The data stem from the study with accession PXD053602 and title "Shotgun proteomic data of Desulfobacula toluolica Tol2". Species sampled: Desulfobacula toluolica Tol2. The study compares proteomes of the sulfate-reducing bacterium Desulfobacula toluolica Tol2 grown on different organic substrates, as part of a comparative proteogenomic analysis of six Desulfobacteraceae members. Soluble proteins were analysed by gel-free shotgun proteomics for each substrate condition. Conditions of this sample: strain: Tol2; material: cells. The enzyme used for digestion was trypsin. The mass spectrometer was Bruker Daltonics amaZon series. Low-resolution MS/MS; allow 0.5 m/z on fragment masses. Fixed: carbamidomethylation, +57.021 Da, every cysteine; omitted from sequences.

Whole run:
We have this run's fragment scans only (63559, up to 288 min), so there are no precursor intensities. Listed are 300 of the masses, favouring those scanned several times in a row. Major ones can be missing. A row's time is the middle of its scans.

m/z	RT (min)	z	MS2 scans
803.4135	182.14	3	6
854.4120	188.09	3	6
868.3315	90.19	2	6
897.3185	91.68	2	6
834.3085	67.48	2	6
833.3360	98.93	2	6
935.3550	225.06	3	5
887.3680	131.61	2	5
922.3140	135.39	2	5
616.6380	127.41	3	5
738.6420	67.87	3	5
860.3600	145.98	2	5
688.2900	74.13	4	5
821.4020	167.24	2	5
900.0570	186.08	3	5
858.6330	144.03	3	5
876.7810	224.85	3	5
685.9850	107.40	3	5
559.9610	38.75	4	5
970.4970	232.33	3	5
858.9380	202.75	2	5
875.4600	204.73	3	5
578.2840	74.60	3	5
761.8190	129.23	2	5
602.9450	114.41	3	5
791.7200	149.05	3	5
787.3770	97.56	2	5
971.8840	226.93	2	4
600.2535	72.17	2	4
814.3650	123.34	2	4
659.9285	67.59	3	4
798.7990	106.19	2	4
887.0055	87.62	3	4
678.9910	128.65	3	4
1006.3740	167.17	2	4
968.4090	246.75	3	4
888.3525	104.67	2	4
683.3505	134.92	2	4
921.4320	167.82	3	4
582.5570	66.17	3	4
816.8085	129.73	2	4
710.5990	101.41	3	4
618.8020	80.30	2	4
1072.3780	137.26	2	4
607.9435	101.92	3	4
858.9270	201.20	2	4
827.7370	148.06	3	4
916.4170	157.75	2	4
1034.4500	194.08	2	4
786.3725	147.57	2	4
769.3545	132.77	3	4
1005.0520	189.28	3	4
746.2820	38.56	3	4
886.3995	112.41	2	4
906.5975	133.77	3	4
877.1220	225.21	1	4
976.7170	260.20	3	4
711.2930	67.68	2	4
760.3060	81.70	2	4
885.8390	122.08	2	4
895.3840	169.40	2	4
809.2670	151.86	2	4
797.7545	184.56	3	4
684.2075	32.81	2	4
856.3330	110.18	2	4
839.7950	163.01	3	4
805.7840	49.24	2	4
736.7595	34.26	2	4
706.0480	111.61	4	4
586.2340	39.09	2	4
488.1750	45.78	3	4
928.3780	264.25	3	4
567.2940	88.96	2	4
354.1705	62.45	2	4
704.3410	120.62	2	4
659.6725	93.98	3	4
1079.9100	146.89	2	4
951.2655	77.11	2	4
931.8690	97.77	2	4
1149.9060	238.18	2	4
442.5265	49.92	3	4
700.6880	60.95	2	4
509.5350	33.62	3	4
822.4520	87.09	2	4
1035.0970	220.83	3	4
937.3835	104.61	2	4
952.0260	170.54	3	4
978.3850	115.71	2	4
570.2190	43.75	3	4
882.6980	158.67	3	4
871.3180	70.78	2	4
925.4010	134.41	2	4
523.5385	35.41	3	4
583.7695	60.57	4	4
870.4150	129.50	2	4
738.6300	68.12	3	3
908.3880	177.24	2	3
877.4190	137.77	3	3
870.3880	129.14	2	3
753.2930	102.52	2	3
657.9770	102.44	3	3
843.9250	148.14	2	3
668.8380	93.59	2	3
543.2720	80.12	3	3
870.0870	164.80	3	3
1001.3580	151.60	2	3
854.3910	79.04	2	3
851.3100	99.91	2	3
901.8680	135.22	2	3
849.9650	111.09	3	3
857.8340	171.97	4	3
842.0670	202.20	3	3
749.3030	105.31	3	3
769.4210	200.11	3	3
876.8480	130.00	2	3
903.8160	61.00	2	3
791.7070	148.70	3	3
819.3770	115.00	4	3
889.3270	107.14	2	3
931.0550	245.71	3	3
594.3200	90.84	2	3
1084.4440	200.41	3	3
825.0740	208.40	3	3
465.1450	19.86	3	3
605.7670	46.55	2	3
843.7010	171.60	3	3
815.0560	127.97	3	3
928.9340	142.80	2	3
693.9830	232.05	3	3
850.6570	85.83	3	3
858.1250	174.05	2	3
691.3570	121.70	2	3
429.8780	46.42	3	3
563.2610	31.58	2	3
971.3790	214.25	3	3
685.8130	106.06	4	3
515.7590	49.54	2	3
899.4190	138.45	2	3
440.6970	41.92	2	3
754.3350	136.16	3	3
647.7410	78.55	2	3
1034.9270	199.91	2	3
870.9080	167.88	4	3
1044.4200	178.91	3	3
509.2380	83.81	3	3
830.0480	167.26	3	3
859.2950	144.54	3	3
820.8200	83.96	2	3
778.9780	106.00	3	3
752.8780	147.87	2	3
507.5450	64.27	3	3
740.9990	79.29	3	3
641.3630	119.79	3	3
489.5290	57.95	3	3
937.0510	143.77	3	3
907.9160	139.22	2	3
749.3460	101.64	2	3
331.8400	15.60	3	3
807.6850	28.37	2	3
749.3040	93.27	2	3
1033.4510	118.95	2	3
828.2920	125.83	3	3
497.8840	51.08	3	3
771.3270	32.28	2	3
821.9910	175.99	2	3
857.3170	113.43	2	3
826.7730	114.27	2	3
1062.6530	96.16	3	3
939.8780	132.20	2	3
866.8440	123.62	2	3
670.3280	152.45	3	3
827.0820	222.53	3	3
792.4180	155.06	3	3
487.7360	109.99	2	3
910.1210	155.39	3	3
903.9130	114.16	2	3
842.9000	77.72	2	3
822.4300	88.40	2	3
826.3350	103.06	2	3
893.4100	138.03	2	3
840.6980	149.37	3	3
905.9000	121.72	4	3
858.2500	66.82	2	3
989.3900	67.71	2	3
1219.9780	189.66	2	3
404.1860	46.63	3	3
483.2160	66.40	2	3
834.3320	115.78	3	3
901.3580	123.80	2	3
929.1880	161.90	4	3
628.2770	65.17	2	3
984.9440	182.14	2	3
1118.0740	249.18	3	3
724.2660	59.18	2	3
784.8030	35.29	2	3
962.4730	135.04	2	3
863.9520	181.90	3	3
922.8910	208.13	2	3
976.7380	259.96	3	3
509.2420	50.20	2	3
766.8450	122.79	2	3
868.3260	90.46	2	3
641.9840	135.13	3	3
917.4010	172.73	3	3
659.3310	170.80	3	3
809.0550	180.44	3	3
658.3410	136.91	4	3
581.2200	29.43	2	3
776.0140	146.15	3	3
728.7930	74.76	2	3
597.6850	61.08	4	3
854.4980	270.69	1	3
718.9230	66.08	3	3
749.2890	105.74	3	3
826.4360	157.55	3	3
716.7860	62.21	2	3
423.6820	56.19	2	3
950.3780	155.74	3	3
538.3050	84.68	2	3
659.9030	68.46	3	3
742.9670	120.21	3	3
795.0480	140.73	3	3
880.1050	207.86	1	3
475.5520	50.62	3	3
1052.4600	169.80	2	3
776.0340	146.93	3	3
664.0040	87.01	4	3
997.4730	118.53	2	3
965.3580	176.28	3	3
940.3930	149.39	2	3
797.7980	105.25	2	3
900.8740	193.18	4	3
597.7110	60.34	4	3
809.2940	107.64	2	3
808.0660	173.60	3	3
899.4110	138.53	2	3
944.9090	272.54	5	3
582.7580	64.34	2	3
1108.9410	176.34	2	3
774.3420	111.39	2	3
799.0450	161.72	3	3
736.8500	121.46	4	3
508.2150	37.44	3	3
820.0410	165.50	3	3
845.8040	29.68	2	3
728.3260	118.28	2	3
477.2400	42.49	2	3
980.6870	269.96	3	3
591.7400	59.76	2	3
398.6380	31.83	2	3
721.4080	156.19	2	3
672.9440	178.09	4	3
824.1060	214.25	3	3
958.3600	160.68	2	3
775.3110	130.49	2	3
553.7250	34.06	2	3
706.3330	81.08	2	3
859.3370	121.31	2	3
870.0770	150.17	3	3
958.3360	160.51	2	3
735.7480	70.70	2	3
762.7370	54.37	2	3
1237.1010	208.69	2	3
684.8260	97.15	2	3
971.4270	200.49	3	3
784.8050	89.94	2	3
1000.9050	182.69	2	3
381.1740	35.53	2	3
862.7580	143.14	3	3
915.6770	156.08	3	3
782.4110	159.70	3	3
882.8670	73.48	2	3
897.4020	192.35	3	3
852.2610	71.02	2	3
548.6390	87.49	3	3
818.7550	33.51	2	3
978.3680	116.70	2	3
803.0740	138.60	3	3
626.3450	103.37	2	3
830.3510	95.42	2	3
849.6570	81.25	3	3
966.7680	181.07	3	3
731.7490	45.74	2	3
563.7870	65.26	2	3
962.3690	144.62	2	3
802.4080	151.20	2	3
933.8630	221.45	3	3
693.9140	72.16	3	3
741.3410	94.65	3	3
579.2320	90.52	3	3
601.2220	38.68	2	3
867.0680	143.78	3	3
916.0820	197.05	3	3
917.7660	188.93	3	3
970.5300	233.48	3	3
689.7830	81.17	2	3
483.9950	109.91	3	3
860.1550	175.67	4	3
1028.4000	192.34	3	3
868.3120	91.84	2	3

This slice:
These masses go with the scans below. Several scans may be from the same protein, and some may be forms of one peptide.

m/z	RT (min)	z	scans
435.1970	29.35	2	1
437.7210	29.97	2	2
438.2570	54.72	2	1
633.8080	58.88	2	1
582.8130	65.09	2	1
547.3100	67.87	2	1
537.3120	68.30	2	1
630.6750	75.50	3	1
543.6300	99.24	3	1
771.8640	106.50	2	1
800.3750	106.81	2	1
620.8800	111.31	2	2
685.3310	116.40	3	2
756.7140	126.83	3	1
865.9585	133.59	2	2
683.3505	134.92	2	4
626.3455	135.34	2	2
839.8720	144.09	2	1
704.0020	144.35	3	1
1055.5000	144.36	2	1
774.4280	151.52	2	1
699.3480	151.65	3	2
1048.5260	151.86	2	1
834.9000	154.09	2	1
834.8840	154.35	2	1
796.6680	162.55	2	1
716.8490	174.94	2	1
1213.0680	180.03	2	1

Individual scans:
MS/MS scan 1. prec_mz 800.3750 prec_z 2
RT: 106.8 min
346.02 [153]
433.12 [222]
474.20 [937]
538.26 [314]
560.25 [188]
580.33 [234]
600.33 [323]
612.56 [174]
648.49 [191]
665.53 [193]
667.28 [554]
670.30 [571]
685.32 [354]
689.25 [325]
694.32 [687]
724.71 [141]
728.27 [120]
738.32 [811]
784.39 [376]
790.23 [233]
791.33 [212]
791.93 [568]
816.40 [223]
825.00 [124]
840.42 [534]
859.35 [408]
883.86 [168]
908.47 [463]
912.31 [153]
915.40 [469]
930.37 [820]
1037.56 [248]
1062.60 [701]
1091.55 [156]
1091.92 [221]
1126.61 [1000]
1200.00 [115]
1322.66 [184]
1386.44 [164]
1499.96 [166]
Peak annotations:
| m/z | ion |
|---|---|
| 433.12 | y_3 |
| 580.33 | y_4 |
| 667.28 | y_5 |
| 738.32 | y_6 |
| 908.47 | y_8 |
| 1037.56 | y_9 |
| 346.02 | b_3 |
| 560.25 | b_5 |
| 689.25 | b_6 |
| 859.35 | b_8 |
| 930.37 | b_9 |
| 728.27 | b_7-H2O |
| 912.31 | b_9-H2O |
Leading candidate: TEDTLEGIASFEER at M+3
Confidence in the match: confident, 99%
Source protein: Enoyl-CoA hydratase/isomerase related to dienoyl-CoA hydratase (TOL2_C38220, K0NPB9)

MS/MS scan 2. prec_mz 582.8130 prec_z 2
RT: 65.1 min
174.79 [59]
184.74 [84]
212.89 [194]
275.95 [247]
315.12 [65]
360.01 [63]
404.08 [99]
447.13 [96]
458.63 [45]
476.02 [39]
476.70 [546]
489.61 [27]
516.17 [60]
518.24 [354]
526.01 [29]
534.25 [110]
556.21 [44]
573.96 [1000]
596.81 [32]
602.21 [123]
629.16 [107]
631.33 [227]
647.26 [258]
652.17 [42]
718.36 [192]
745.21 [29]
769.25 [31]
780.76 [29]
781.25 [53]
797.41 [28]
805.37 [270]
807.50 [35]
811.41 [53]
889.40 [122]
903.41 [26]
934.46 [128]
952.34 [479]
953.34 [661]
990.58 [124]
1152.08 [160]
Peak annotations:
| m/z | ion |
|---|---|
| 174.79 | y_1 |
| 275.95 | y_2 |
| 404.08 | y_3 |
| 518.24 | y_4 |
| 631.33 | y_5 |
| 718.36 | y_6 |
| 805.37 | y_7 |
| 952.34 | y_8 |
| 476.70 | y_8++ |
| 212.89 | b_2 |
| 360.01 | b_3 |
| 447.13 | b_4 |
| 534.25 | b_5 |
| 647.26 | b_6 |
| 889.40 | b_8 |
| 990.58 | b_9 |
| 934.46 | y_8-H2O |
| 516.17 | b_5-H2O |
| 629.16 | b_6-H2O |
| 573.96 | p-H2O++ |
Leading candidate: IVFSSLNQTR
Confidence in the match: confident, 99%
Source protein: AcdA5: acyl-CoA dehydrogenase (acdA5, K0NPC2)

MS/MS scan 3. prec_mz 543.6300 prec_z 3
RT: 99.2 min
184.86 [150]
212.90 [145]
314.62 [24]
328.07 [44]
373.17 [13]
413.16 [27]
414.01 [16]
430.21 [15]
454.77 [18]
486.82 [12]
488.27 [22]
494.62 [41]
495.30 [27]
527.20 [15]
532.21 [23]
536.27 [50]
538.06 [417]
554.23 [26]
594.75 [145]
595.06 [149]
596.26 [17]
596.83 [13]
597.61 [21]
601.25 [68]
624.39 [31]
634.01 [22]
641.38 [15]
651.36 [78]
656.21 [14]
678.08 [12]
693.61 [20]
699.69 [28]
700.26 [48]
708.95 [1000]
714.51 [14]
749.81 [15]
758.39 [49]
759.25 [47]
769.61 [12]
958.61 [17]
Peak annotations:
| m/z | ion |
|---|---|
| 494.62 | y_8++ |
| 595.06 | y_10++ |
| 708.95 | y_12++ |
| 758.39 | y_13++ |
| 212.90 | b_2 |
| 328.07 | b_3 |
| 554.23 | b_5 |
| 184.86 | a_2 |
| 413.16 | a_4 |
Leading candidate: IVDLLSEHADYVVR
Confidence in the match: confident, 99%
Source protein: Adenylosuccinate synthetase (purA, K0NQH6)

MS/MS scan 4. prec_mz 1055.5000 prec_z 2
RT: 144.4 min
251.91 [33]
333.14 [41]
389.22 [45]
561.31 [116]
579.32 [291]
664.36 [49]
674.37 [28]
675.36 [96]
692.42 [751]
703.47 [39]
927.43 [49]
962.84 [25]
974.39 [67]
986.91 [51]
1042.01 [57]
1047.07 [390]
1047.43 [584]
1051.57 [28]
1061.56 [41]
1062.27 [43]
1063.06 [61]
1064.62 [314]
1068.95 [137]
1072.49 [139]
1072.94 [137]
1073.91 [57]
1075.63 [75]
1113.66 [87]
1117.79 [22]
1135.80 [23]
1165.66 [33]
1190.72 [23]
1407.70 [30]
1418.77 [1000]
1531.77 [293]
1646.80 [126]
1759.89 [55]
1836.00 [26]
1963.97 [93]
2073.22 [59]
Peak annotations:
| m/z | ion |
|---|---|
| 389.22 | y_3 |
| 703.47 | y_6 |
| 1190.72 | y_10 |
| 1418.77 | y_12 |
| 1531.77 | y_13 |
| 1646.80 | y_14 |
| 1759.89 | y_15 |
| 986.91 | y_17++ |
| 579.32 | b_5 |
| 692.42 | b_6 |
| 1051.57 | b_9 |
| 1165.66 | b_10 |
| 1407.70 | b_12 |
| 1963.97 | b_17 |
| 927.43 | y_8-H2O |
| 333.14 | b_3-H2O |
| 561.31 | b_5-H2O |
| 674.37 | b_6-H2O |
| 675.36 | b_6-NH3 |
| 664.36 | a_6 |
| 1047.43 | p-NH3++ |
Leading candidate: HNVLDIPMMNELNAELEK
Confidence in the match: confident, 99%
Source protein: Enoyl-CoA hydratase/isomerase related to dienoyl-CoA hydratase (TOL2_C38220, K0NPB9)

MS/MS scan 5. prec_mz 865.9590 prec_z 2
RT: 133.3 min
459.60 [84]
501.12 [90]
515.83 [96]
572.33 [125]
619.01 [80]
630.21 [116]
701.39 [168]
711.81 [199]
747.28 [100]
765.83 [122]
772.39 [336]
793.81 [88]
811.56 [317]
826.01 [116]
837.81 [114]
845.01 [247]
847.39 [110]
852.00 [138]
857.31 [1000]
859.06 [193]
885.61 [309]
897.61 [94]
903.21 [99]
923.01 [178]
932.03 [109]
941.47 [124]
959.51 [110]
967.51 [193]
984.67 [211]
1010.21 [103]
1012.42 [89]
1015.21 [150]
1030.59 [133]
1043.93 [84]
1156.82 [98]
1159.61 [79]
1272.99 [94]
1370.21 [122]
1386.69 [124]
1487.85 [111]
Peak annotations:
| m/z | ion |
|---|---|
| 572.33 | y_5 |
| 701.39 | y_6 |
| 772.39 | y_7 |
| 885.61 | y_8 |
| 984.67 | y_9 |
| 765.83 | y_14++ |
| 501.12 | b_5 |
| 747.28 | b_7 |
| 959.51 | b_9 |
| 1030.59 | b_10 |
| 1159.61 | b_11 |
| 1386.69 | b_13 |
| 1487.85 | b_14 |
| 967.51 | y_9-NH3 |
| 630.21 | b_6-H2O |
| 941.47 | b_9-H2O |
| 857.31 | p-H2O++ |
Leading candidate: LSQGDFVVLAEINTPK
Confidence in the match: confident, 99%
Source protein: Methylenetetrahydrofolate reductase (metF5, K0NL76)

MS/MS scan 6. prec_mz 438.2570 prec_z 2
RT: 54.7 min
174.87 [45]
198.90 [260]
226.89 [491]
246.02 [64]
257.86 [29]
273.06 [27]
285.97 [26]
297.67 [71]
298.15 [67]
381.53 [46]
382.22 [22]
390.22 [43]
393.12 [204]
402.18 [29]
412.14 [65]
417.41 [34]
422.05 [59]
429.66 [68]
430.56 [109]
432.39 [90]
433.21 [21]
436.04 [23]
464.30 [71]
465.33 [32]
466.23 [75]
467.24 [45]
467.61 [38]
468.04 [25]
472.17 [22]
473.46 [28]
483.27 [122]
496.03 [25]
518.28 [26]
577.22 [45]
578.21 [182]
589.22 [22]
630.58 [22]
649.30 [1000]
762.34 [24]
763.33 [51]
Peak annotations:
| m/z | ion |
|---|---|
| 246.02 | y_2 |
| 393.12 | y_3 |
| 464.30 | y_4 |
| 578.21 | y_5 |
| 649.30 | y_6 |
| 762.34 | y_7 |
| 226.89 | b_2 |
| 298.15 | b_3 |
| 412.14 | b_4 |
| 483.27 | b_5 |
| 466.23 | b_5-NH3 |
Leading candidate: ILANAFAR
Confidence in the match: confident, 99%
Source protein: PadE1: phenylglyoxylate:acceptor oxidoreductase, subunit E (padE1, K0NHC1)

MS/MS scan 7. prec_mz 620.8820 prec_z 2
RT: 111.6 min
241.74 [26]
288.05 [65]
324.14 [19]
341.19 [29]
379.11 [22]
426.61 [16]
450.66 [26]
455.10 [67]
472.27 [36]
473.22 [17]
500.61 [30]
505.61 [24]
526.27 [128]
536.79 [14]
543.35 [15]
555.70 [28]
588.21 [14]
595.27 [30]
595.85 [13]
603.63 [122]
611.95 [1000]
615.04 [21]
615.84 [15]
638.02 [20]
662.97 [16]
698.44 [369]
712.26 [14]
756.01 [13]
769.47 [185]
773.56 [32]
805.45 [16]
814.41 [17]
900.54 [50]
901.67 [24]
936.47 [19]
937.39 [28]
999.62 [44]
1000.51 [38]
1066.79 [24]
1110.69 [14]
Peak annotations:
| m/z | ion |
|---|---|
| 288.05 | y_2 |
| 698.44 | y_6 |
| 769.47 | y_7 |
| 900.54 | y_8 |
| 450.66 | y_8++ |
| 999.62 | y_9 |
| 341.19 | b_3 |
| 472.27 | b_4 |
| 1066.79 | b_10 |
| 324.14 | b_3-NH3 |
| 455.10 | b_4-NH3 |
| 526.27 | b_5-NH3 |
| 936.47 | b_9-NH3 |
| 611.95 | p-H2O++ |
| 901.67 | y_8 isotope |
Leading candidate: QIVMASPLIIR
Confidence in the match: fairly confident, 85%
Source protein: Enoyl-CoA hydratase/isomerase related to dienoyl-CoA hydratase (TOL2_C38220, K0NPB9)

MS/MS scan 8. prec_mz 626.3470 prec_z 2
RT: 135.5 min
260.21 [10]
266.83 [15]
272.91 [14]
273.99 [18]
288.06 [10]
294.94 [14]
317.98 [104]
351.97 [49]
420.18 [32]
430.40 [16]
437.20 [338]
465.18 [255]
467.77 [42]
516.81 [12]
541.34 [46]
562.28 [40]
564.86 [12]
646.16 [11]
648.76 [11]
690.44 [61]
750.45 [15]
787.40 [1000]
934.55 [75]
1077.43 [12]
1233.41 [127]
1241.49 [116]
Peak annotations:
| m/z | ion |
|---|---|
| 690.44 | y_6 |
| 787.40 | y_7 |
| 934.55 | y_8 |
| 467.77 | y_8++ |
| 541.34 | y_9++ |
| 317.98 | b_3 |
| 465.18 | b_4 |
| 562.28 | b_5 |
| 437.20 | a_4 |
Leading candidate: LGFFPPYAALR
Confidence in the match: confident, 99%
Source protein: Enoyl-CoA hydratase/isomerase related to dienoyl-CoA hydratase (TOL2_C38220, K0NPB9)

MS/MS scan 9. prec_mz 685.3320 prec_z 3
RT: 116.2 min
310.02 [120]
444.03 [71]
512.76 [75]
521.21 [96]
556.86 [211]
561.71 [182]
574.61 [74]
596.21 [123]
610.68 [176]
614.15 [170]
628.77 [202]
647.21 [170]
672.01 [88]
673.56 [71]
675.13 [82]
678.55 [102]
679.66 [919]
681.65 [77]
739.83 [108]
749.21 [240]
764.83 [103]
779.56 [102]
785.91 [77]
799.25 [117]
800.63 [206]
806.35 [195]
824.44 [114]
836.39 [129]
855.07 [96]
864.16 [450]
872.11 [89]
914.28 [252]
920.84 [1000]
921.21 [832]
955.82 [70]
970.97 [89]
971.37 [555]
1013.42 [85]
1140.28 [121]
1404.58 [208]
Peak annotations:
| m/z | ion |
|---|---|
| 799.25 | y_7 |
| 914.28 | y_8 |
| 1013.42 | y_9 |
| 749.21 | y_14++ |
| 806.35 | y_15++ |
| 864.16 | y_16++ |
| 920.84 | y_17++ |
| 614.15 | y_17+++ |
| 971.37 | y_18++ |
| 521.21 | b_10++ |
| 1140.28 | b_11 |
| 628.77 | b_12++ |
| 672.01 | b_13++ |
| 739.83 | y_14-H2O++ |
| 310.02 | b_3-H2O |
| 561.71 | b_11-H2O++ |
| 836.39 | b_16-H2O++ |
| 679.66 | p-H2O+++ |
Leading candidate: ITIDDGAFHAVDSSEMAFK
Confidence in the match: confident, 99%
Source protein: Elongation factor G (fusA3, K0NK39)

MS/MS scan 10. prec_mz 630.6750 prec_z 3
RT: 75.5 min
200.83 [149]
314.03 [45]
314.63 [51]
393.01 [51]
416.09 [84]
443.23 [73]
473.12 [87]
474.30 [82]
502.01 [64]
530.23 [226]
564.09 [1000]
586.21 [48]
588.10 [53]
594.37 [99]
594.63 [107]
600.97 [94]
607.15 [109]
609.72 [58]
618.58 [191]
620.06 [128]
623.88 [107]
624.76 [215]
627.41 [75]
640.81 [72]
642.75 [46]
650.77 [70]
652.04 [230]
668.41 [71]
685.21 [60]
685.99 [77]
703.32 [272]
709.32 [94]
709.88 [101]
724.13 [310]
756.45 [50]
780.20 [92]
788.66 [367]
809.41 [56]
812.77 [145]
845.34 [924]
Peak annotations:
| m/z | ion |
|---|---|
| 473.12 | y_4 |
| 588.10 | y_5 |
| 650.77 | y_11++ |
| 724.13 | y_12++ |
| 788.66 | y_13++ |
| 845.34 | y_14++ |
| 564.09 | y_14+++ |
| 607.15 | y_15+++ |
| 200.83 | b_2 |
| 314.03 | b_3 |
| 443.23 | b_4 |
| 652.04 | b_11++ |
| 709.32 | b_12++ |
| 416.09 | b_7++ or y_7++ |
| 530.23 | y_9++ or b_9++ |
| 594.37 | y_10++ or b_10++ |
| 703.32 | y_6 or b_6 |
| 624.76 | p-H2O+++ |
Leading candidate: AELEFLKVEKDDQVAR
Confidence in the match: confident, 99%
Source protein: Enoyl-CoA hydratase/isomerase related to dienoyl-CoA hydratase (TOL2_C38220, K0NPB9)

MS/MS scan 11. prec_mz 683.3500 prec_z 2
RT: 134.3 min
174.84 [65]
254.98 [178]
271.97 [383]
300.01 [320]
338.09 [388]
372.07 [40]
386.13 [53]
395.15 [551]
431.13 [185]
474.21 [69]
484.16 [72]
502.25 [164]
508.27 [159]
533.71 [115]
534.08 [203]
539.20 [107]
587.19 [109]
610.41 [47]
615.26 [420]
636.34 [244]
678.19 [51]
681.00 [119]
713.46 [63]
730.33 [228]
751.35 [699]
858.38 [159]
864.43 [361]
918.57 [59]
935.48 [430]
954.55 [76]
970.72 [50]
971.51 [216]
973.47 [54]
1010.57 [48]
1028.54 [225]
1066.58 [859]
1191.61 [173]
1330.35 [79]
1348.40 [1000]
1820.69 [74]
Peak annotations:
| m/z | ion |
|---|---|
| 338.09 | y_2 |
| 395.15 | y_3 |
| 508.27 | y_4 |
| 636.34 | y_5 |
| 751.35 | y_6 |
| 864.43 | y_7 |
| 935.48 | y_8 |
| 1066.58 | y_9 |
| 534.08 | y_9++ |
| 300.01 | b_2 |
| 431.13 | b_3 |
| 502.25 | b_4 |
| 615.26 | b_5 |
| 730.33 | b_6 |
| 858.38 | b_7 |
| 971.51 | b_8 |
| 1028.54 | b_9 |
| 1191.61 | b_10 |
| 918.57 | y_8-NH3 |
| 484.16 | b_4-H2O |
| 954.55 | b_8-NH3 |
| 1010.57 | b_9-H2O |
| 271.97 | a_2 |
| 474.21 | a_4 |
Leading candidate: WIMALDQLGYR
Confidence in the match: confident, 98%
Source protein: AcdA5: acyl-CoA dehydrogenase (acdA5, K0NPC2)

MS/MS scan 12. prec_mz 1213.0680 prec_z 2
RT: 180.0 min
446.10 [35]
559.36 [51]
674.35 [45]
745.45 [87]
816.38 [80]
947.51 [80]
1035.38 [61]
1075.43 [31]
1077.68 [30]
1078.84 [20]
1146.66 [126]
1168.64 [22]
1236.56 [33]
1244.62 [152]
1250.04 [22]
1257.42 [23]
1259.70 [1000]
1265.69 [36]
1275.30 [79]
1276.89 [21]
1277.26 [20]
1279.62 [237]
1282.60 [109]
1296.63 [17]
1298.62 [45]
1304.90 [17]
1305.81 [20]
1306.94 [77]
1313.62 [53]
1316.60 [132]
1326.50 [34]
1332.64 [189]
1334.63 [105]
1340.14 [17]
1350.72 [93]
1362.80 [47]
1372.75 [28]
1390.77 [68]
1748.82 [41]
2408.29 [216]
Peak annotations:
| m/z | ion |
|---|---|
| 446.10 | y_4 |
| 559.36 | y_5 |
| 674.35 | y_6 |
| 745.45 | y_7 |
| 816.38 | y_8 |
| 947.51 | y_9 |
| 1075.43 | y_10 |
| 1146.66 | y_11 |
| 1259.70 | y_12 |
| 1390.77 | y_13 |
| 1077.68 | y_19++ |
| 1035.38 | b_9 |
| 1279.62 | b_11 |
| 1350.72 | b_12 |
| 1372.75 | y_13-H2O |
| 1332.64 | b_12-H2O |
Leading candidate: IGTFQMNQDMIAQMAADIEAAR
Confidence in the match: confident, 99%
Source protein: AcdA5: acyl-CoA dehydrogenase (acdA5, K0NPC2)

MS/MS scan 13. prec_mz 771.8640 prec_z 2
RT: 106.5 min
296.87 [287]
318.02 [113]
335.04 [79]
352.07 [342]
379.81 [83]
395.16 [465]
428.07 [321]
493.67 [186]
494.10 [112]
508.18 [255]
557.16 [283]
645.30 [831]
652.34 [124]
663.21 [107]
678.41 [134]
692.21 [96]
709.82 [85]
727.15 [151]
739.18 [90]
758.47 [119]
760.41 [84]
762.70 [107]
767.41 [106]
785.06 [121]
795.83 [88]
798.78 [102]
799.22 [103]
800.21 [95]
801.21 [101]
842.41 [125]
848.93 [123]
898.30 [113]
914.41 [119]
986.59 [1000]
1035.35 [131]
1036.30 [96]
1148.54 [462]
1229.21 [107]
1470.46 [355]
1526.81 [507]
Peak annotations:
| m/z | ion |
|---|---|
| 395.16 | y_3 |
| 508.18 | y_4 |
| 645.30 | y_5 |
| 758.47 | y_6 |
| 379.81 | y_6++ |
| 986.59 | y_8 |
| 493.67 | y_8++ |
| 652.34 | y_11++ |
| 428.07 | b_4 |
| 557.16 | b_5 |
| 898.30 | b_8 |
| 1035.35 | b_9 |
| 1148.54 | b_10 |
| 762.70 | p-H2O++ |
| 1036.30 | b_9 isotope |
Leading candidate: [Gln->pyro-Glu]-QQGMEPMIHIYGR
Confidence in the match: confident, 99%
Source protein: Methylenetetrahydrofolate reductase (metF5, K0NL76)

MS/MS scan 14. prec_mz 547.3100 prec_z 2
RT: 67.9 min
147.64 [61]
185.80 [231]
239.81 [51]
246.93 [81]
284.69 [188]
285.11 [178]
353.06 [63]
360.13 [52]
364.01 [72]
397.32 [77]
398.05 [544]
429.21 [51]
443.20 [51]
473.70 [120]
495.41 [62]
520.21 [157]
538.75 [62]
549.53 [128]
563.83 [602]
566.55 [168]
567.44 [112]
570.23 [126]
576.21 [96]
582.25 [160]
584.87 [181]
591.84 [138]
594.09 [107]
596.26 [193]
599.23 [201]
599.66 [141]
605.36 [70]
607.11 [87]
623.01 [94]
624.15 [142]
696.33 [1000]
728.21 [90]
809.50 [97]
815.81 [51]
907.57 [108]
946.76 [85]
Peak annotations:
| m/z | ion |
|---|---|
| 246.93 | y_2 |
| 443.20 | y_4 |
| 599.23 | y_5 |
| 696.33 | y_6 |
| 809.50 | y_7 |
| 185.80 | b_2 |
| 285.11 | b_3 |
| 398.05 | b_4 |
| 495.41 | b_5 |
| 473.70 | b_9++ |
| 582.25 | y_5-NH3 |
Leading candidate: ANVLPRPVVE
Confidence in the match: confident, 99%
Source protein: Methylenetetrahydrofolate reductase (metF1, K0NCN9)

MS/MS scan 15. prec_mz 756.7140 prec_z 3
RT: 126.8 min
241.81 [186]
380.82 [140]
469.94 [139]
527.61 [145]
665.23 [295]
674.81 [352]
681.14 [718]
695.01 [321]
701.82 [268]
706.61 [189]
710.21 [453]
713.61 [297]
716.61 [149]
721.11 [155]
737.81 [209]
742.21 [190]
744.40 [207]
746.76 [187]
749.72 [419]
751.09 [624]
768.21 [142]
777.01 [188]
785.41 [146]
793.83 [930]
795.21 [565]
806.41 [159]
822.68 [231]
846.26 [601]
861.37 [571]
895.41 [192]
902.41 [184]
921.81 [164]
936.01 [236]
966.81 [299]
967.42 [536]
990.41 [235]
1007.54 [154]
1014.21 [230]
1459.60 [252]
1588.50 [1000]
Peak annotations:
| m/z | ion |
|---|---|
| 665.23 | y_11++ |
| 737.81 | b_13++ |
| 793.83 | b_14++ |
| 902.41 | b_16++ |
| 967.42 | b_17++ |
| 681.14 | y_6 or b_12++ |
| 785.41 | b_14-NH3++ or b_14-H2O++ |
| 822.68 | b_15++ or y_14++ |
Leading candidate: KLEVGPIMANCFILGCESTK at M+1
Confidence in the match: tentative, 60%
Source protein: Beta-lactamase domain protein (TOL2_C33650, K0NRF9), if the peptide is right

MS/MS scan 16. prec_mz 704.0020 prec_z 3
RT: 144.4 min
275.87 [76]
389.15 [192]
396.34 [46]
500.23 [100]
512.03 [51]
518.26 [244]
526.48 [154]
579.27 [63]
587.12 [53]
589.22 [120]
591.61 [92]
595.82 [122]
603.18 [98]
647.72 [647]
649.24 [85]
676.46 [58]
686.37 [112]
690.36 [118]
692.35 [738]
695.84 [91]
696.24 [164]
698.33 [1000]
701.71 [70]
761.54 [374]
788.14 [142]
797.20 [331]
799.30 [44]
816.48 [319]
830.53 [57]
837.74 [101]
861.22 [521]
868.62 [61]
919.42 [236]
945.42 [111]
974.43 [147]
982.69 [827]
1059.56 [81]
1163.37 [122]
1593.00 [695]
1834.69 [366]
The same neutral mass as scan 4, at another charge and at about the same time. Recurring here: scan 4's b_5, b_6 and y_3.
Peak annotations:
| m/z | ion |
|---|---|
| 389.15 | y_3 |
| 518.26 | y_4 |
| 589.22 | y_5 |
| 816.48 | y_7 |
| 945.42 | y_8 |
| 1059.56 | y_9 |
| 595.82 | y_10++ |
| 579.27 | b_5 |
| 692.35 | b_6 |
| 526.48 | b_9++ |
| 647.72 | b_11++ |
| 761.54 | b_13++ |
| 797.20 | b_14++ |
| 861.22 | b_15++ |
| 1834.69 | b_16 |
| 982.69 | b_17++ |
| 500.23 | y_4-H2O |
| 686.37 | y_6-NH3 |
| 799.30 | y_7-NH3 |
| 788.14 | b_14-H2O++ or b_14-NH3++ |
| 698.33 | p-H2O+++ |
Leading candidate: HNVLDIPMMNELNAELEK
Confidence in the match: confident, 99%
Source protein: Enoyl-CoA hydratase/isomerase related to dienoyl-CoA hydratase (TOL2_C38220, K0NPB9)

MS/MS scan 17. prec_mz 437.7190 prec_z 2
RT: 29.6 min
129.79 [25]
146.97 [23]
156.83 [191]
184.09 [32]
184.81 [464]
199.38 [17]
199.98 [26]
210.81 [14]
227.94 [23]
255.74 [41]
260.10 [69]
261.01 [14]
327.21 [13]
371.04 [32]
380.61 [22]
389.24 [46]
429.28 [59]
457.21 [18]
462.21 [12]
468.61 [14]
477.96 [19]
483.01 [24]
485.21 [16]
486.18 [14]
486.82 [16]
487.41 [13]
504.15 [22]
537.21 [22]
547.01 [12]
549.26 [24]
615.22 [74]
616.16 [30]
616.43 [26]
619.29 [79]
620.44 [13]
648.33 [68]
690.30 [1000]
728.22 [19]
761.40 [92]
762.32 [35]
Peak annotations:
| m/z | ion |
|---|---|
| 146.97 | y_1 |
| 260.10 | y_2 |
| 389.24 | y_3 |
| 504.15 | y_4 |
| 619.29 | y_5 |
| 690.30 | y_6 |
| 761.40 | y_7 |
| 184.81 | b_2 |
| 615.22 | b_6 |
| 156.83 | a_2 |
| 227.94 | a_3 |
| 616.16 | b_6 isotope |
| 620.44 | y_5 isotope |
| 762.32 | y_7 isotope |
Leading candidate: IAADDELK
Confidence in the match: confident, 99%
Source protein: Enoyl-CoA hydratase/isomerase related to dienoyl-CoA hydratase (TOL2_C38220, K0NPB9)

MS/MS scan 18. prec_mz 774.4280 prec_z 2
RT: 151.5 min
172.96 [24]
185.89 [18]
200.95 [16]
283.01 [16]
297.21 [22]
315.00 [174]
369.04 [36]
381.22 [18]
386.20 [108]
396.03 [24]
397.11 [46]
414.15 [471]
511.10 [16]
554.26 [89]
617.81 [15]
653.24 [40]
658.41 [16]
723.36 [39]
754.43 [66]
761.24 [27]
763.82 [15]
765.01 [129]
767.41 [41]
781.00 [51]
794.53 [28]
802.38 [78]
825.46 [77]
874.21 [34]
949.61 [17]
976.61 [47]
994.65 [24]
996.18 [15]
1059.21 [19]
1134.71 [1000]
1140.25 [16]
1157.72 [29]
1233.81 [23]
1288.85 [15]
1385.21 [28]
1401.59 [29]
Peak annotations:
| m/z | ion |
|---|---|
| 554.26 | y_4 |
| 653.24 | y_5 |
| 754.43 | y_6 |
| 825.46 | y_7 |
| 1134.71 | y_10 |
| 1233.81 | y_11 |
| 315.00 | b_3 |
| 414.15 | b_4 |
| 723.36 | b_7 |
| 794.53 | b_8 |
| 994.65 | b_10 |
| 1157.72 | b_11 |
| 1401.59 | b_13 |
| 297.21 | b_3-H2O |
| 396.03 | b_4-H2O |
| 397.11 | b_4-NH3 |
| 976.61 | b_10-H2O |
| 172.96 | a_2 |
| 386.20 | a_4 |
| 765.01 | p-H2O++ |
Leading candidate: SLNVPVIATVYMLK
Confidence in the match: confident, 99%
Source protein: Methylenetetrahydrofolate reductase (metF5, K0NL76)

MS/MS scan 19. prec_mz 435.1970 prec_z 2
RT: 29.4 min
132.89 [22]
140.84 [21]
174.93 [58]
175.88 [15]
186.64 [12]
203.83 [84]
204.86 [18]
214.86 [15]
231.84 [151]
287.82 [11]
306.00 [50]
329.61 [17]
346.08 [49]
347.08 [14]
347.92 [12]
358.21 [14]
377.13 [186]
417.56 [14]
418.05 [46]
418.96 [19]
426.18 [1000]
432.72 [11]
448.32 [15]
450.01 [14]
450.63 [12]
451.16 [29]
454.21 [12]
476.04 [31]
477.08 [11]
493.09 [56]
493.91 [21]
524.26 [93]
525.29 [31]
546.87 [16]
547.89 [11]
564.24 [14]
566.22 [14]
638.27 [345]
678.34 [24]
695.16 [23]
Peak annotations:
| m/z | ion |
|---|---|
| 174.93 | y_1 |
| 306.00 | y_2 |
| 377.13 | y_3 |
| 524.26 | y_4 |
| 638.27 | y_5 |
| 231.84 | b_2 |
| 346.08 | b_3 |
| 493.09 | b_4 |
| 695.16 | b_6 |
| 476.04 | b_4-NH3 |
| 132.89 | a_1 |
| 203.83 | a_2 |
| 426.18 | p-H2O++ |
| 477.08 | b_4-NH3 isotope |
| 493.91 | b_4 isotope |
| 525.29 | y_4 isotope |
Leading candidate: CANFAMR
Confidence in the match: fairly confident, 85%
Source protein: AcdA5: acyl-CoA dehydrogenase (acdA5, K0NPC2)

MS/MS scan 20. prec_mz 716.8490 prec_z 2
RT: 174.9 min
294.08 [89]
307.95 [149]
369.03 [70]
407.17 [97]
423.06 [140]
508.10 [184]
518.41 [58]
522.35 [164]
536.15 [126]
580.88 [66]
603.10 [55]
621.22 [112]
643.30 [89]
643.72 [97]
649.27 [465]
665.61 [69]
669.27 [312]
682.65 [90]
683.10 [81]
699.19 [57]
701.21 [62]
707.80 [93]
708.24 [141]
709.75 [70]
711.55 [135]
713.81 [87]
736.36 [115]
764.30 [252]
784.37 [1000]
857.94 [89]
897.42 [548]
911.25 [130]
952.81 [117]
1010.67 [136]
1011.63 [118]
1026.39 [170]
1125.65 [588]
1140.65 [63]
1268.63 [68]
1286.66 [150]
Peak annotations:
| m/z | ion |
|---|---|
| 294.08 | y_2 |
| 407.17 | y_3 |
| 522.35 | y_4 |
| 669.27 | y_5 |
| 784.37 | y_6 |
| 897.42 | y_7 |
| 1010.67 | y_8 |
| 1125.65 | y_9 |
| 643.30 | y_10++ |
| 307.95 | b_2 |
| 423.06 | b_3 |
| 536.15 | b_4 |
| 649.27 | b_5 |
| 764.30 | b_6 |
| 911.25 | b_7 |
| 1026.39 | b_8 |
| 1286.66 | b_10 |
| 518.41 | b_4-H2O |
| 508.10 | a_4 |
| 621.22 | a_5 |
| 736.36 | a_6 |
| 707.80 | p-H2O++ |
Leading candidate: FCDLLDFDLFK
Confidence in the match: confident, 99%
Source protein: Adenylosuccinate synthetase (purA, K0NQH6)

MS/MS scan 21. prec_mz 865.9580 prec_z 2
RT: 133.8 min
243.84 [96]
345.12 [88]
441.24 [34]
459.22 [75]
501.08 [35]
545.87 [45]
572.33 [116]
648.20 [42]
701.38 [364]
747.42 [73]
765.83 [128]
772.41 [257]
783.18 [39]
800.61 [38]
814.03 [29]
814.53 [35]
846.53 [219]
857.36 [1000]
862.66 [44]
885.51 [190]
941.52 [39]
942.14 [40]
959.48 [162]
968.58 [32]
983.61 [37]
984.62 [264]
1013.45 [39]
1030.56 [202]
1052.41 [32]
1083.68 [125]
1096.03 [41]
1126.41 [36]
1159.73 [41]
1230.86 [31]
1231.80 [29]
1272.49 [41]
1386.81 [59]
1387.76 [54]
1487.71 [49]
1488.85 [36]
The same precursor as scan 5. Shared peaks include scan 5's b_13, b_14, y_5, y_6, y_7, y_8, y_9 and y_14++.
Peak annotations:
| m/z | ion |
|---|---|
| 243.84 | y_2 |
| 345.12 | y_3 |
| 459.22 | y_4 |
| 572.33 | y_5 |
| 701.38 | y_6 |
| 772.41 | y_7 |
| 885.51 | y_8 |
| 984.62 | y_9 |
| 1083.68 | y_10 |
| 1230.86 | y_11 |
| 765.83 | y_14++ |
| 501.08 | b_5 |
| 648.20 | b_6 |
| 747.42 | b_7 |
| 846.53 | b_8 |
| 959.48 | b_9 |
| 1030.56 | b_10 |
| 1159.73 | b_11 |
| 1272.49 | b_12 |
| 1386.81 | b_13 |
| 1487.71 | b_14 |
| 441.24 | y_4-H2O |
| 800.61 | y_15-H2O++ |
| 941.52 | b_9-H2O |
| 1013.45 | b_10-NH3 |
| 857.36 | p-H2O++ |
| 1231.80 | y_11 isotope |
| 1387.76 | b_13 isotope |
| 1488.85 | b_14 isotope |
Leading candidate: LSQGDFVVLAEINTPK
Confidence in the match: confident, 99%
Source protein: Methylenetetrahydrofolate reductase (metF5, K0NL76)

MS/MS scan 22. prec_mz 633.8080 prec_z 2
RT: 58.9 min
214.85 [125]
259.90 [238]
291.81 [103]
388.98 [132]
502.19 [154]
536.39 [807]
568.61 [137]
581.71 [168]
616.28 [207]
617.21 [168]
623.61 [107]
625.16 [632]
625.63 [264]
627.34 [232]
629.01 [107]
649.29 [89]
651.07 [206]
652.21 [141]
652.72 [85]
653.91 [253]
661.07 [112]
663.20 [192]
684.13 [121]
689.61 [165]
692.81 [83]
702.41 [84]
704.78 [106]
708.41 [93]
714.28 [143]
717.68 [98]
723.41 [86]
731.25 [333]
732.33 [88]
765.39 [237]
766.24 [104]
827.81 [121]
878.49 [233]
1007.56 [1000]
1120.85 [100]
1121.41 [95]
Peak annotations:
| m/z | ion |
|---|---|
| 536.39 | y_4 |
| 651.07 | y_5 |
| 765.39 | y_6 |
| 1007.56 | y_8 |
| 259.90 | b_2 |
| 502.19 | b_4 |
| 616.28 | b_5 |
| 731.25 | b_6 |
| 714.28 | b_6-NH3 |
| 388.98 | b_3 or y_3 |
| 878.49 | y_7 or b_7 |
| 625.16 | p-H2O++ |
| 732.33 | b_6 isotope |
| 766.24 | y_6 isotope |
Leading candidate: MKEINDFIEK
Confidence in the match: confident, 99%
Source protein: Conserved uncharacterized protein (TOL2_C08520, K0NDZ7)

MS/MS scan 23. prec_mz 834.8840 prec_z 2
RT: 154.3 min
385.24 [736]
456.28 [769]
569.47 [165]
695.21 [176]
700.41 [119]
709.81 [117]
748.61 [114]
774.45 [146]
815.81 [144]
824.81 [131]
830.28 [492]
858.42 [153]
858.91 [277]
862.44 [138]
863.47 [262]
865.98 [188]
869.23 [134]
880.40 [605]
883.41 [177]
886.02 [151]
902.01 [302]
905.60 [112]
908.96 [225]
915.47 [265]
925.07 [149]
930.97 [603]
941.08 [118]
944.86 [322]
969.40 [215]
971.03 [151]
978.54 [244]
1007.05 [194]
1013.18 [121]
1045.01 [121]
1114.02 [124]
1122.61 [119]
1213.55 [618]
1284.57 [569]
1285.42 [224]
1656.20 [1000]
Peak annotations:
| m/z | ion |
|---|---|
| 385.24 | y_3 |
| 456.28 | y_4 |
| 569.47 | y_5 |
| 700.41 | y_6 |
| 863.47 | y_7 |
| 978.54 | y_8 |
| 969.40 | b_8 |
| 1213.55 | b_10 |
| 1284.57 | b_11 |
| 1285.42 | b_11 isotope |
Leading candidate: AEDFDIDYMIAPLR
Confidence in the match: fairly confident, 90%
Source protein: Conserved uncharacterized protein (TOL2_C14790, K0NLU7)

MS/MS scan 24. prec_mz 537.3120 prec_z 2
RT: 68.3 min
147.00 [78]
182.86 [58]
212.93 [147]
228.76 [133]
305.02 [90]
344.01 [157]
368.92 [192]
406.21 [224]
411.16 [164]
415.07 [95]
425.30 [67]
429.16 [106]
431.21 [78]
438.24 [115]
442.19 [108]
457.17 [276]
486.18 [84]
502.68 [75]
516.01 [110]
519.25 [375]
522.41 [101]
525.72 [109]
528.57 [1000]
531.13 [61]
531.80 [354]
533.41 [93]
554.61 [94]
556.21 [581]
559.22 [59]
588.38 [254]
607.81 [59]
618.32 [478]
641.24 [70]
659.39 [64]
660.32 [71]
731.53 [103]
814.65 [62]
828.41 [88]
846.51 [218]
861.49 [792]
Peak annotations:
| m/z | ion |
|---|---|
| 147.00 | y_1 |
| 588.38 | y_6 |
| 659.39 | y_7 |
| 861.49 | y_9 |
| 431.21 | y_9++ |
| 212.93 | b_2 |
| 415.07 | b_4 |
| 486.18 | b_5 |
| 814.65 | b_9 |
| 641.24 | y_7-H2O |
| 528.57 | p-H2O++ |
Leading candidate: LVSDAGGLTLK
Confidence in the match: fairly confident, 85%
Source protein: Aconitate hydratase (acnA, K0NI94)

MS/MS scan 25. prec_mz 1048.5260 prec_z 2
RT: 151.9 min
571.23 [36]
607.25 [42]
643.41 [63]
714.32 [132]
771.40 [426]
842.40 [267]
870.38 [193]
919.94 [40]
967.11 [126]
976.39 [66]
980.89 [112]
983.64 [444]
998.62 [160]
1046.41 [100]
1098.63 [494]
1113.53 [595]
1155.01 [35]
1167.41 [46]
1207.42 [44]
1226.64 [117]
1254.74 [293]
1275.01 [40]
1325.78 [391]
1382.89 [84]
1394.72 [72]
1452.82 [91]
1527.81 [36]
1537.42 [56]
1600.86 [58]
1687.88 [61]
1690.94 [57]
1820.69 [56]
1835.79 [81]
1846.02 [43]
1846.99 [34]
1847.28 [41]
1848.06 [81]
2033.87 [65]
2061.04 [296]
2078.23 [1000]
Peak annotations:
| m/z | ion |
|---|---|
| 771.40 | y_6 |
| 870.38 | y_7 |
| 983.64 | y_8 |
| 1098.63 | y_9 |
| 1254.74 | y_11 |
| 1382.89 | y_12 |
| 1600.86 | y_14 |
| 1687.88 | y_15 |
| 1846.02 | y_17 |
| 643.41 | b_6 |
| 714.32 | b_7 |
| 842.40 | b_8 |
| 998.62 | b_10 |
| 1113.53 | b_11 |
| 1226.64 | b_12 |
| 1325.78 | b_13 |
| 1394.72 | b_14-H2O |
| 1846.99 | y_17 isotope |
Leading candidate: HIGTSFAQGVDLVSNYFLK
Confidence in the match: confident, 99%
Source protein: Enoyl-CoA hydratase/isomerase related to dienoyl-CoA hydratase (TOL2_C38220, K0NPB9)

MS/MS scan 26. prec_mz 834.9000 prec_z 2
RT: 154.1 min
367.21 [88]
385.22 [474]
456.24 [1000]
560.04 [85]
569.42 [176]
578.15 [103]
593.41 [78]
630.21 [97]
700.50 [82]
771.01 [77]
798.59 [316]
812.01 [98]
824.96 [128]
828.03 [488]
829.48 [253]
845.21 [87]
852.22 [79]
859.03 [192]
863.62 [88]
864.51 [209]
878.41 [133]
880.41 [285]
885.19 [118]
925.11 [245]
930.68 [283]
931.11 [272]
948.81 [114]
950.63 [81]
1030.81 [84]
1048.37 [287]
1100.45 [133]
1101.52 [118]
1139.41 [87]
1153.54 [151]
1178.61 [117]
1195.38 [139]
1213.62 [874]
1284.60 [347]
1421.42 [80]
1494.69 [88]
The same precursor as scan 23 and at about the same time. Shared peaks include scan 23's b_10, b_11, y_3, y_4, y_5, y_6 and y_7.
Peak annotations:
| m/z | ion |
|---|---|
| 385.22 | y_3 |
| 456.24 | y_4 |
| 569.42 | y_5 |
| 700.50 | y_6 |
| 863.62 | y_7 |
| 578.15 | b_5 |
| 1100.45 | b_9 |
| 1213.62 | b_10 |
| 1284.60 | b_11 |
| 1494.69 | b_13 |
| 367.21 | y_3-H2O |
| 560.04 | b_5-H2O |
| 1195.38 | b_10-H2O |
| 1101.52 | b_9 isotope |
Leading candidate: AEDFDIDYMIAPLR
Confidence in the match: confident, 99%
Source protein: Conserved uncharacterized protein (TOL2_C14790, K0NLU7)

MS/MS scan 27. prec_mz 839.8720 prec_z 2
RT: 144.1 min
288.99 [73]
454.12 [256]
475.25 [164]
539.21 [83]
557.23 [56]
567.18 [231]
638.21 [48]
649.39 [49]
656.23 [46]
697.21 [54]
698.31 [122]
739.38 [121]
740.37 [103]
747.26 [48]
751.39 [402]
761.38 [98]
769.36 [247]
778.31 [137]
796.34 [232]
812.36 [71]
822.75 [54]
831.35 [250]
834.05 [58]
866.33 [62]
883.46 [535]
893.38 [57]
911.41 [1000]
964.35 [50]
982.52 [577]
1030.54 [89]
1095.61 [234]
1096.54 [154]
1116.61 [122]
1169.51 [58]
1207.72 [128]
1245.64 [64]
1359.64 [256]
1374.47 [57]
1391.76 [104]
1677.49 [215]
Peak annotations:
| m/z | ion |
|---|---|
| 883.46 | y_7 |
| 1030.54 | y_8 |
| 1245.64 | y_11 |
| 697.21 | y_12++ |
| 649.39 | b_7 |
| 796.34 | b_8 |
| 893.38 | b_9 |
| 638.21 | y_5-NH3 |
| 769.36 | y_6-NH3 |
| 866.33 | y_7-NH3 |
| 778.31 | b_8-H2O |
Leading candidate: TGQFGASFPMFGFER
Confidence in the match: fairly confident, 90%
Source protein: PadE1: phenylglyoxylate:acceptor oxidoreductase, subunit E (padE1, K0NHC1)

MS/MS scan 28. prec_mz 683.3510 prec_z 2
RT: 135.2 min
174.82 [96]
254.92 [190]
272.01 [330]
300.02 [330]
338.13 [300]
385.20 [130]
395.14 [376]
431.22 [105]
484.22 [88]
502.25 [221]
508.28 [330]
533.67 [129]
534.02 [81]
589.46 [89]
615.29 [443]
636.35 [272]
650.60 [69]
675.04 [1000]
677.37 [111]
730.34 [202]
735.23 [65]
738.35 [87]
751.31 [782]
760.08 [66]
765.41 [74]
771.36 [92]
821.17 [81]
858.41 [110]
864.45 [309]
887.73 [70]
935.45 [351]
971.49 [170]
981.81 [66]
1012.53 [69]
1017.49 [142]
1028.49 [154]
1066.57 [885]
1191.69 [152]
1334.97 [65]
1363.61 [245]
Same precursor as scan 11. The peaks in common include scan 11's y_3, y_4, y_5, y_6, y_7, y_8, y_9 and y_9++.
Peak annotations:
| m/z | ion |
|---|---|
| 338.13 | y_2 |
| 395.14 | y_3 |
| 508.28 | y_4 |
| 636.35 | y_5 |
| 751.31 | y_6 |
| 864.45 | y_7 |
| 935.45 | y_8 |
| 1066.57 | y_9 |
| 533.67 | y_9++ |
| 300.02 | b_2 |
| 431.22 | b_3 |
| 502.25 | b_4 |
| 615.29 | b_5 |
| 730.34 | b_6 |
| 858.41 | b_7 |
| 971.49 | b_8 |
| 1028.49 | b_9 |
| 1191.69 | b_10 |
| 484.22 | b_4-H2O |
| 272.01 | a_2 |
Leading candidate: WIMALDQLGYR
Confidence in the match: confident, 98%
Source protein: AcdA5: acyl-CoA dehydrogenase (acdA5, K0NPC2)

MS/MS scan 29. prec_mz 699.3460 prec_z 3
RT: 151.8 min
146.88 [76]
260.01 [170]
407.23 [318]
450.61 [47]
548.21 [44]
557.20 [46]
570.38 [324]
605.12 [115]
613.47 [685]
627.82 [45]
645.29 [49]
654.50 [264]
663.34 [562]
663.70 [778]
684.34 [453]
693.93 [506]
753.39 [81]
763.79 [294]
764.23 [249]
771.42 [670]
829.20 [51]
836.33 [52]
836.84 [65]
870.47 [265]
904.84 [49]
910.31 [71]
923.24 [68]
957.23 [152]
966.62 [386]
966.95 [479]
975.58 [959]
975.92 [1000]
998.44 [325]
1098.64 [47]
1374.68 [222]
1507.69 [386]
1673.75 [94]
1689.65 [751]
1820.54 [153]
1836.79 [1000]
The same neutral mass as scan 25, at another charge and at about the same time. Recurring here: that scan's b_10, y_6, y_7 and y_9.
Peak annotations:
| m/z | ion |
|---|---|
| 146.88 | y_1 |
| 260.01 | y_2 |
| 407.23 | y_3 |
| 570.38 | y_4 |
| 684.34 | y_5 |
| 771.42 | y_6 |
| 870.47 | y_7 |
| 1098.64 | y_9 |
| 627.82 | y_11++ |
| 923.24 | y_17++ |
| 450.61 | b_9++ |
| 998.44 | b_10 |
| 557.20 | b_11++ |
| 663.70 | b_13++ |
| 763.79 | b_15++ |
| 1689.65 | b_16 |
| 1836.79 | b_17 |
| 975.92 | b_18++ |
| 753.39 | y_6-H2O |
| 548.21 | b_11-H2O++ |
| 654.50 | b_13-H2O++ |
| 966.62 | b_18-H2O++ |
| 605.12 | b_12-H2O++ or b_12-NH3++ |
Leading candidate: HIGTSFAQGVDLVSNYFLK
Confidence in the match: confident, 99%
Source protein: Enoyl-CoA hydratase/isomerase related to dienoyl-CoA hydratase (TOL2_C38220, K0NPB9)

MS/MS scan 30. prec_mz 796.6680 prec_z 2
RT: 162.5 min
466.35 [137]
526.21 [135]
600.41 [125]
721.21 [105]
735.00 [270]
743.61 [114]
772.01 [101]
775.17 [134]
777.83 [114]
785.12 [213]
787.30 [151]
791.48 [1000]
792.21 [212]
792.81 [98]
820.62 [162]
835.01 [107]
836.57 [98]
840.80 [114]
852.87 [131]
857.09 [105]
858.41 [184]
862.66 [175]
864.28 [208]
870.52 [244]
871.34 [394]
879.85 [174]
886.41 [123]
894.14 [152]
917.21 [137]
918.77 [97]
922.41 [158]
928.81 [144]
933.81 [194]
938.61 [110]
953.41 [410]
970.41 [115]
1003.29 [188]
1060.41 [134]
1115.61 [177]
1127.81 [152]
Peak annotations: none
Leading candidate: unassigned

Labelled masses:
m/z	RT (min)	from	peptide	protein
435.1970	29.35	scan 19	CANFAMR	acdA5
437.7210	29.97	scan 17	IAADDELK	Enoyl-CoA hydratase/isomerase related to dienoyl-CoA hydratase (K0NPB9)
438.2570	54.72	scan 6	ILANAFAR	padE1
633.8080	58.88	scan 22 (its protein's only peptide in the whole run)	MKEINDFIEK	Conserved uncharacterized protein (K0NDZ7) (rests on one peptide)
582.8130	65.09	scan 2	IVFSSLNQTR	acdA5
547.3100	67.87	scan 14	ANVLPRPVVE	metF1
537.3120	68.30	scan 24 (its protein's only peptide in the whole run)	LVSDAGGLTLK	acnA (rests on one peptide)
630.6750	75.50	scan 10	AELEFLKVEKDDQVAR	Enoyl-CoA hydratase/isomerase related to dienoyl-CoA hydratase (K0NPB9)
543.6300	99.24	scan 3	IVDLLSEHADYVVR	purA
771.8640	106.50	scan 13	[Gln->pyro-Glu]-QQGMEPMIHIYGR	metF5
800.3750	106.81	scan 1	TEDTLEGIASFEER at M+3	Enoyl-CoA hydratase/isomerase related to dienoyl-CoA hydratase (K0NPB9)
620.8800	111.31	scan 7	QIVMASPLIIR	Enoyl-CoA hydratase/isomerase related to dienoyl-CoA hydratase (K0NPB9)
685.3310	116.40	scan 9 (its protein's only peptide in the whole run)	ITIDDGAFHAVDSSEMAFK	fusA3 (rests on one peptide)
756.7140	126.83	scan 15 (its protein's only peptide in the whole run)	KLEVGPIMANCFILGCESTK at M+1 (uncertain)	Beta-lactamase domain protein (K0NRF9), if the peptide is right (rests on one peptide)
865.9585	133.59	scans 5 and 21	LSQGDFVVLAEINTPK	metF5
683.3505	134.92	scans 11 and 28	WIMALDQLGYR	acdA5
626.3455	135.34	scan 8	LGFFPPYAALR	Enoyl-CoA hydratase/isomerase related to dienoyl-CoA hydratase (K0NPB9)
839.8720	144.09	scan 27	TGQFGASFPMFGFER	padE1
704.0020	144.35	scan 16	HNVLDIPMMNELNAELEK	Enoyl-CoA hydratase/isomerase related to dienoyl-CoA hydratase (K0NPB9)
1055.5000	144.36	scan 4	HNVLDIPMMNELNAELEK	Enoyl-CoA hydratase/isomerase related to dienoyl-CoA hydratase (K0NPB9)
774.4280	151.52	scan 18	SLNVPVIATVYMLK	metF5
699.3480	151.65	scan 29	HIGTSFAQGVDLVSNYFLK	Enoyl-CoA hydratase/isomerase related to dienoyl-CoA hydratase (K0NPB9)
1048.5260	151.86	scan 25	HIGTSFAQGVDLVSNYFLK	Enoyl-CoA hydratase/isomerase related to dienoyl-CoA hydratase (K0NPB9)
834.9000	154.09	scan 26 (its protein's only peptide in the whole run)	AEDFDIDYMIAPLR	Conserved uncharacterized protein (K0NLU7) (rests on one peptide)
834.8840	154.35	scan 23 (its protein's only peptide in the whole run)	AEDFDIDYMIAPLR	Conserved uncharacterized protein (K0NLU7) (rests on one peptide)
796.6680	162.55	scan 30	not assigned	-
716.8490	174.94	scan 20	FCDLLDFDLFK	purA
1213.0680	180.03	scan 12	IGTFQMNQDMIAQMAADIEAAR	acdA5

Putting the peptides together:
- Scans 1, 4, 7, 8, 10, 16, 17, 25 and 29: 7 peptides of Enoyl-CoA hydratase/isomerase related to dienoyl-CoA hydratase (TOL2_C38220, K0NPB9). These scans cover residues 2-17, 25-50, 133-143, 193-203, 212-230 and 235-248 of its 256 residues.
- Scans 2, 11, 12, 19 and 28: 4 peptides of AcdA5: acyl-CoA dehydrogenase (acdA5, K0NPC2). These scans cover residues 235-244, 276-297, 332-338 and 373-383 of its 387 residues.
- Scans 3 and 20: 2 peptides of Adenylosuccinate synthetase (purA, K0NQH6). These scans cover residues 19-32 and 148-158 of its 429 residues.
- Scans 5, 13, 18 and 21: 3 peptides of Methylenetetrahydrofolate reductase (metF5, K0NL76). These scans cover residues 7-22, 66-78 and 204-217 of its 290 residues.
- Scans 6 and 27: 2 peptides of PadE1: phenylglyoxylate:acceptor oxidoreductase, subunit E (padE1, K0NHC1). These scans cover residues 20-42 of its 182 residues.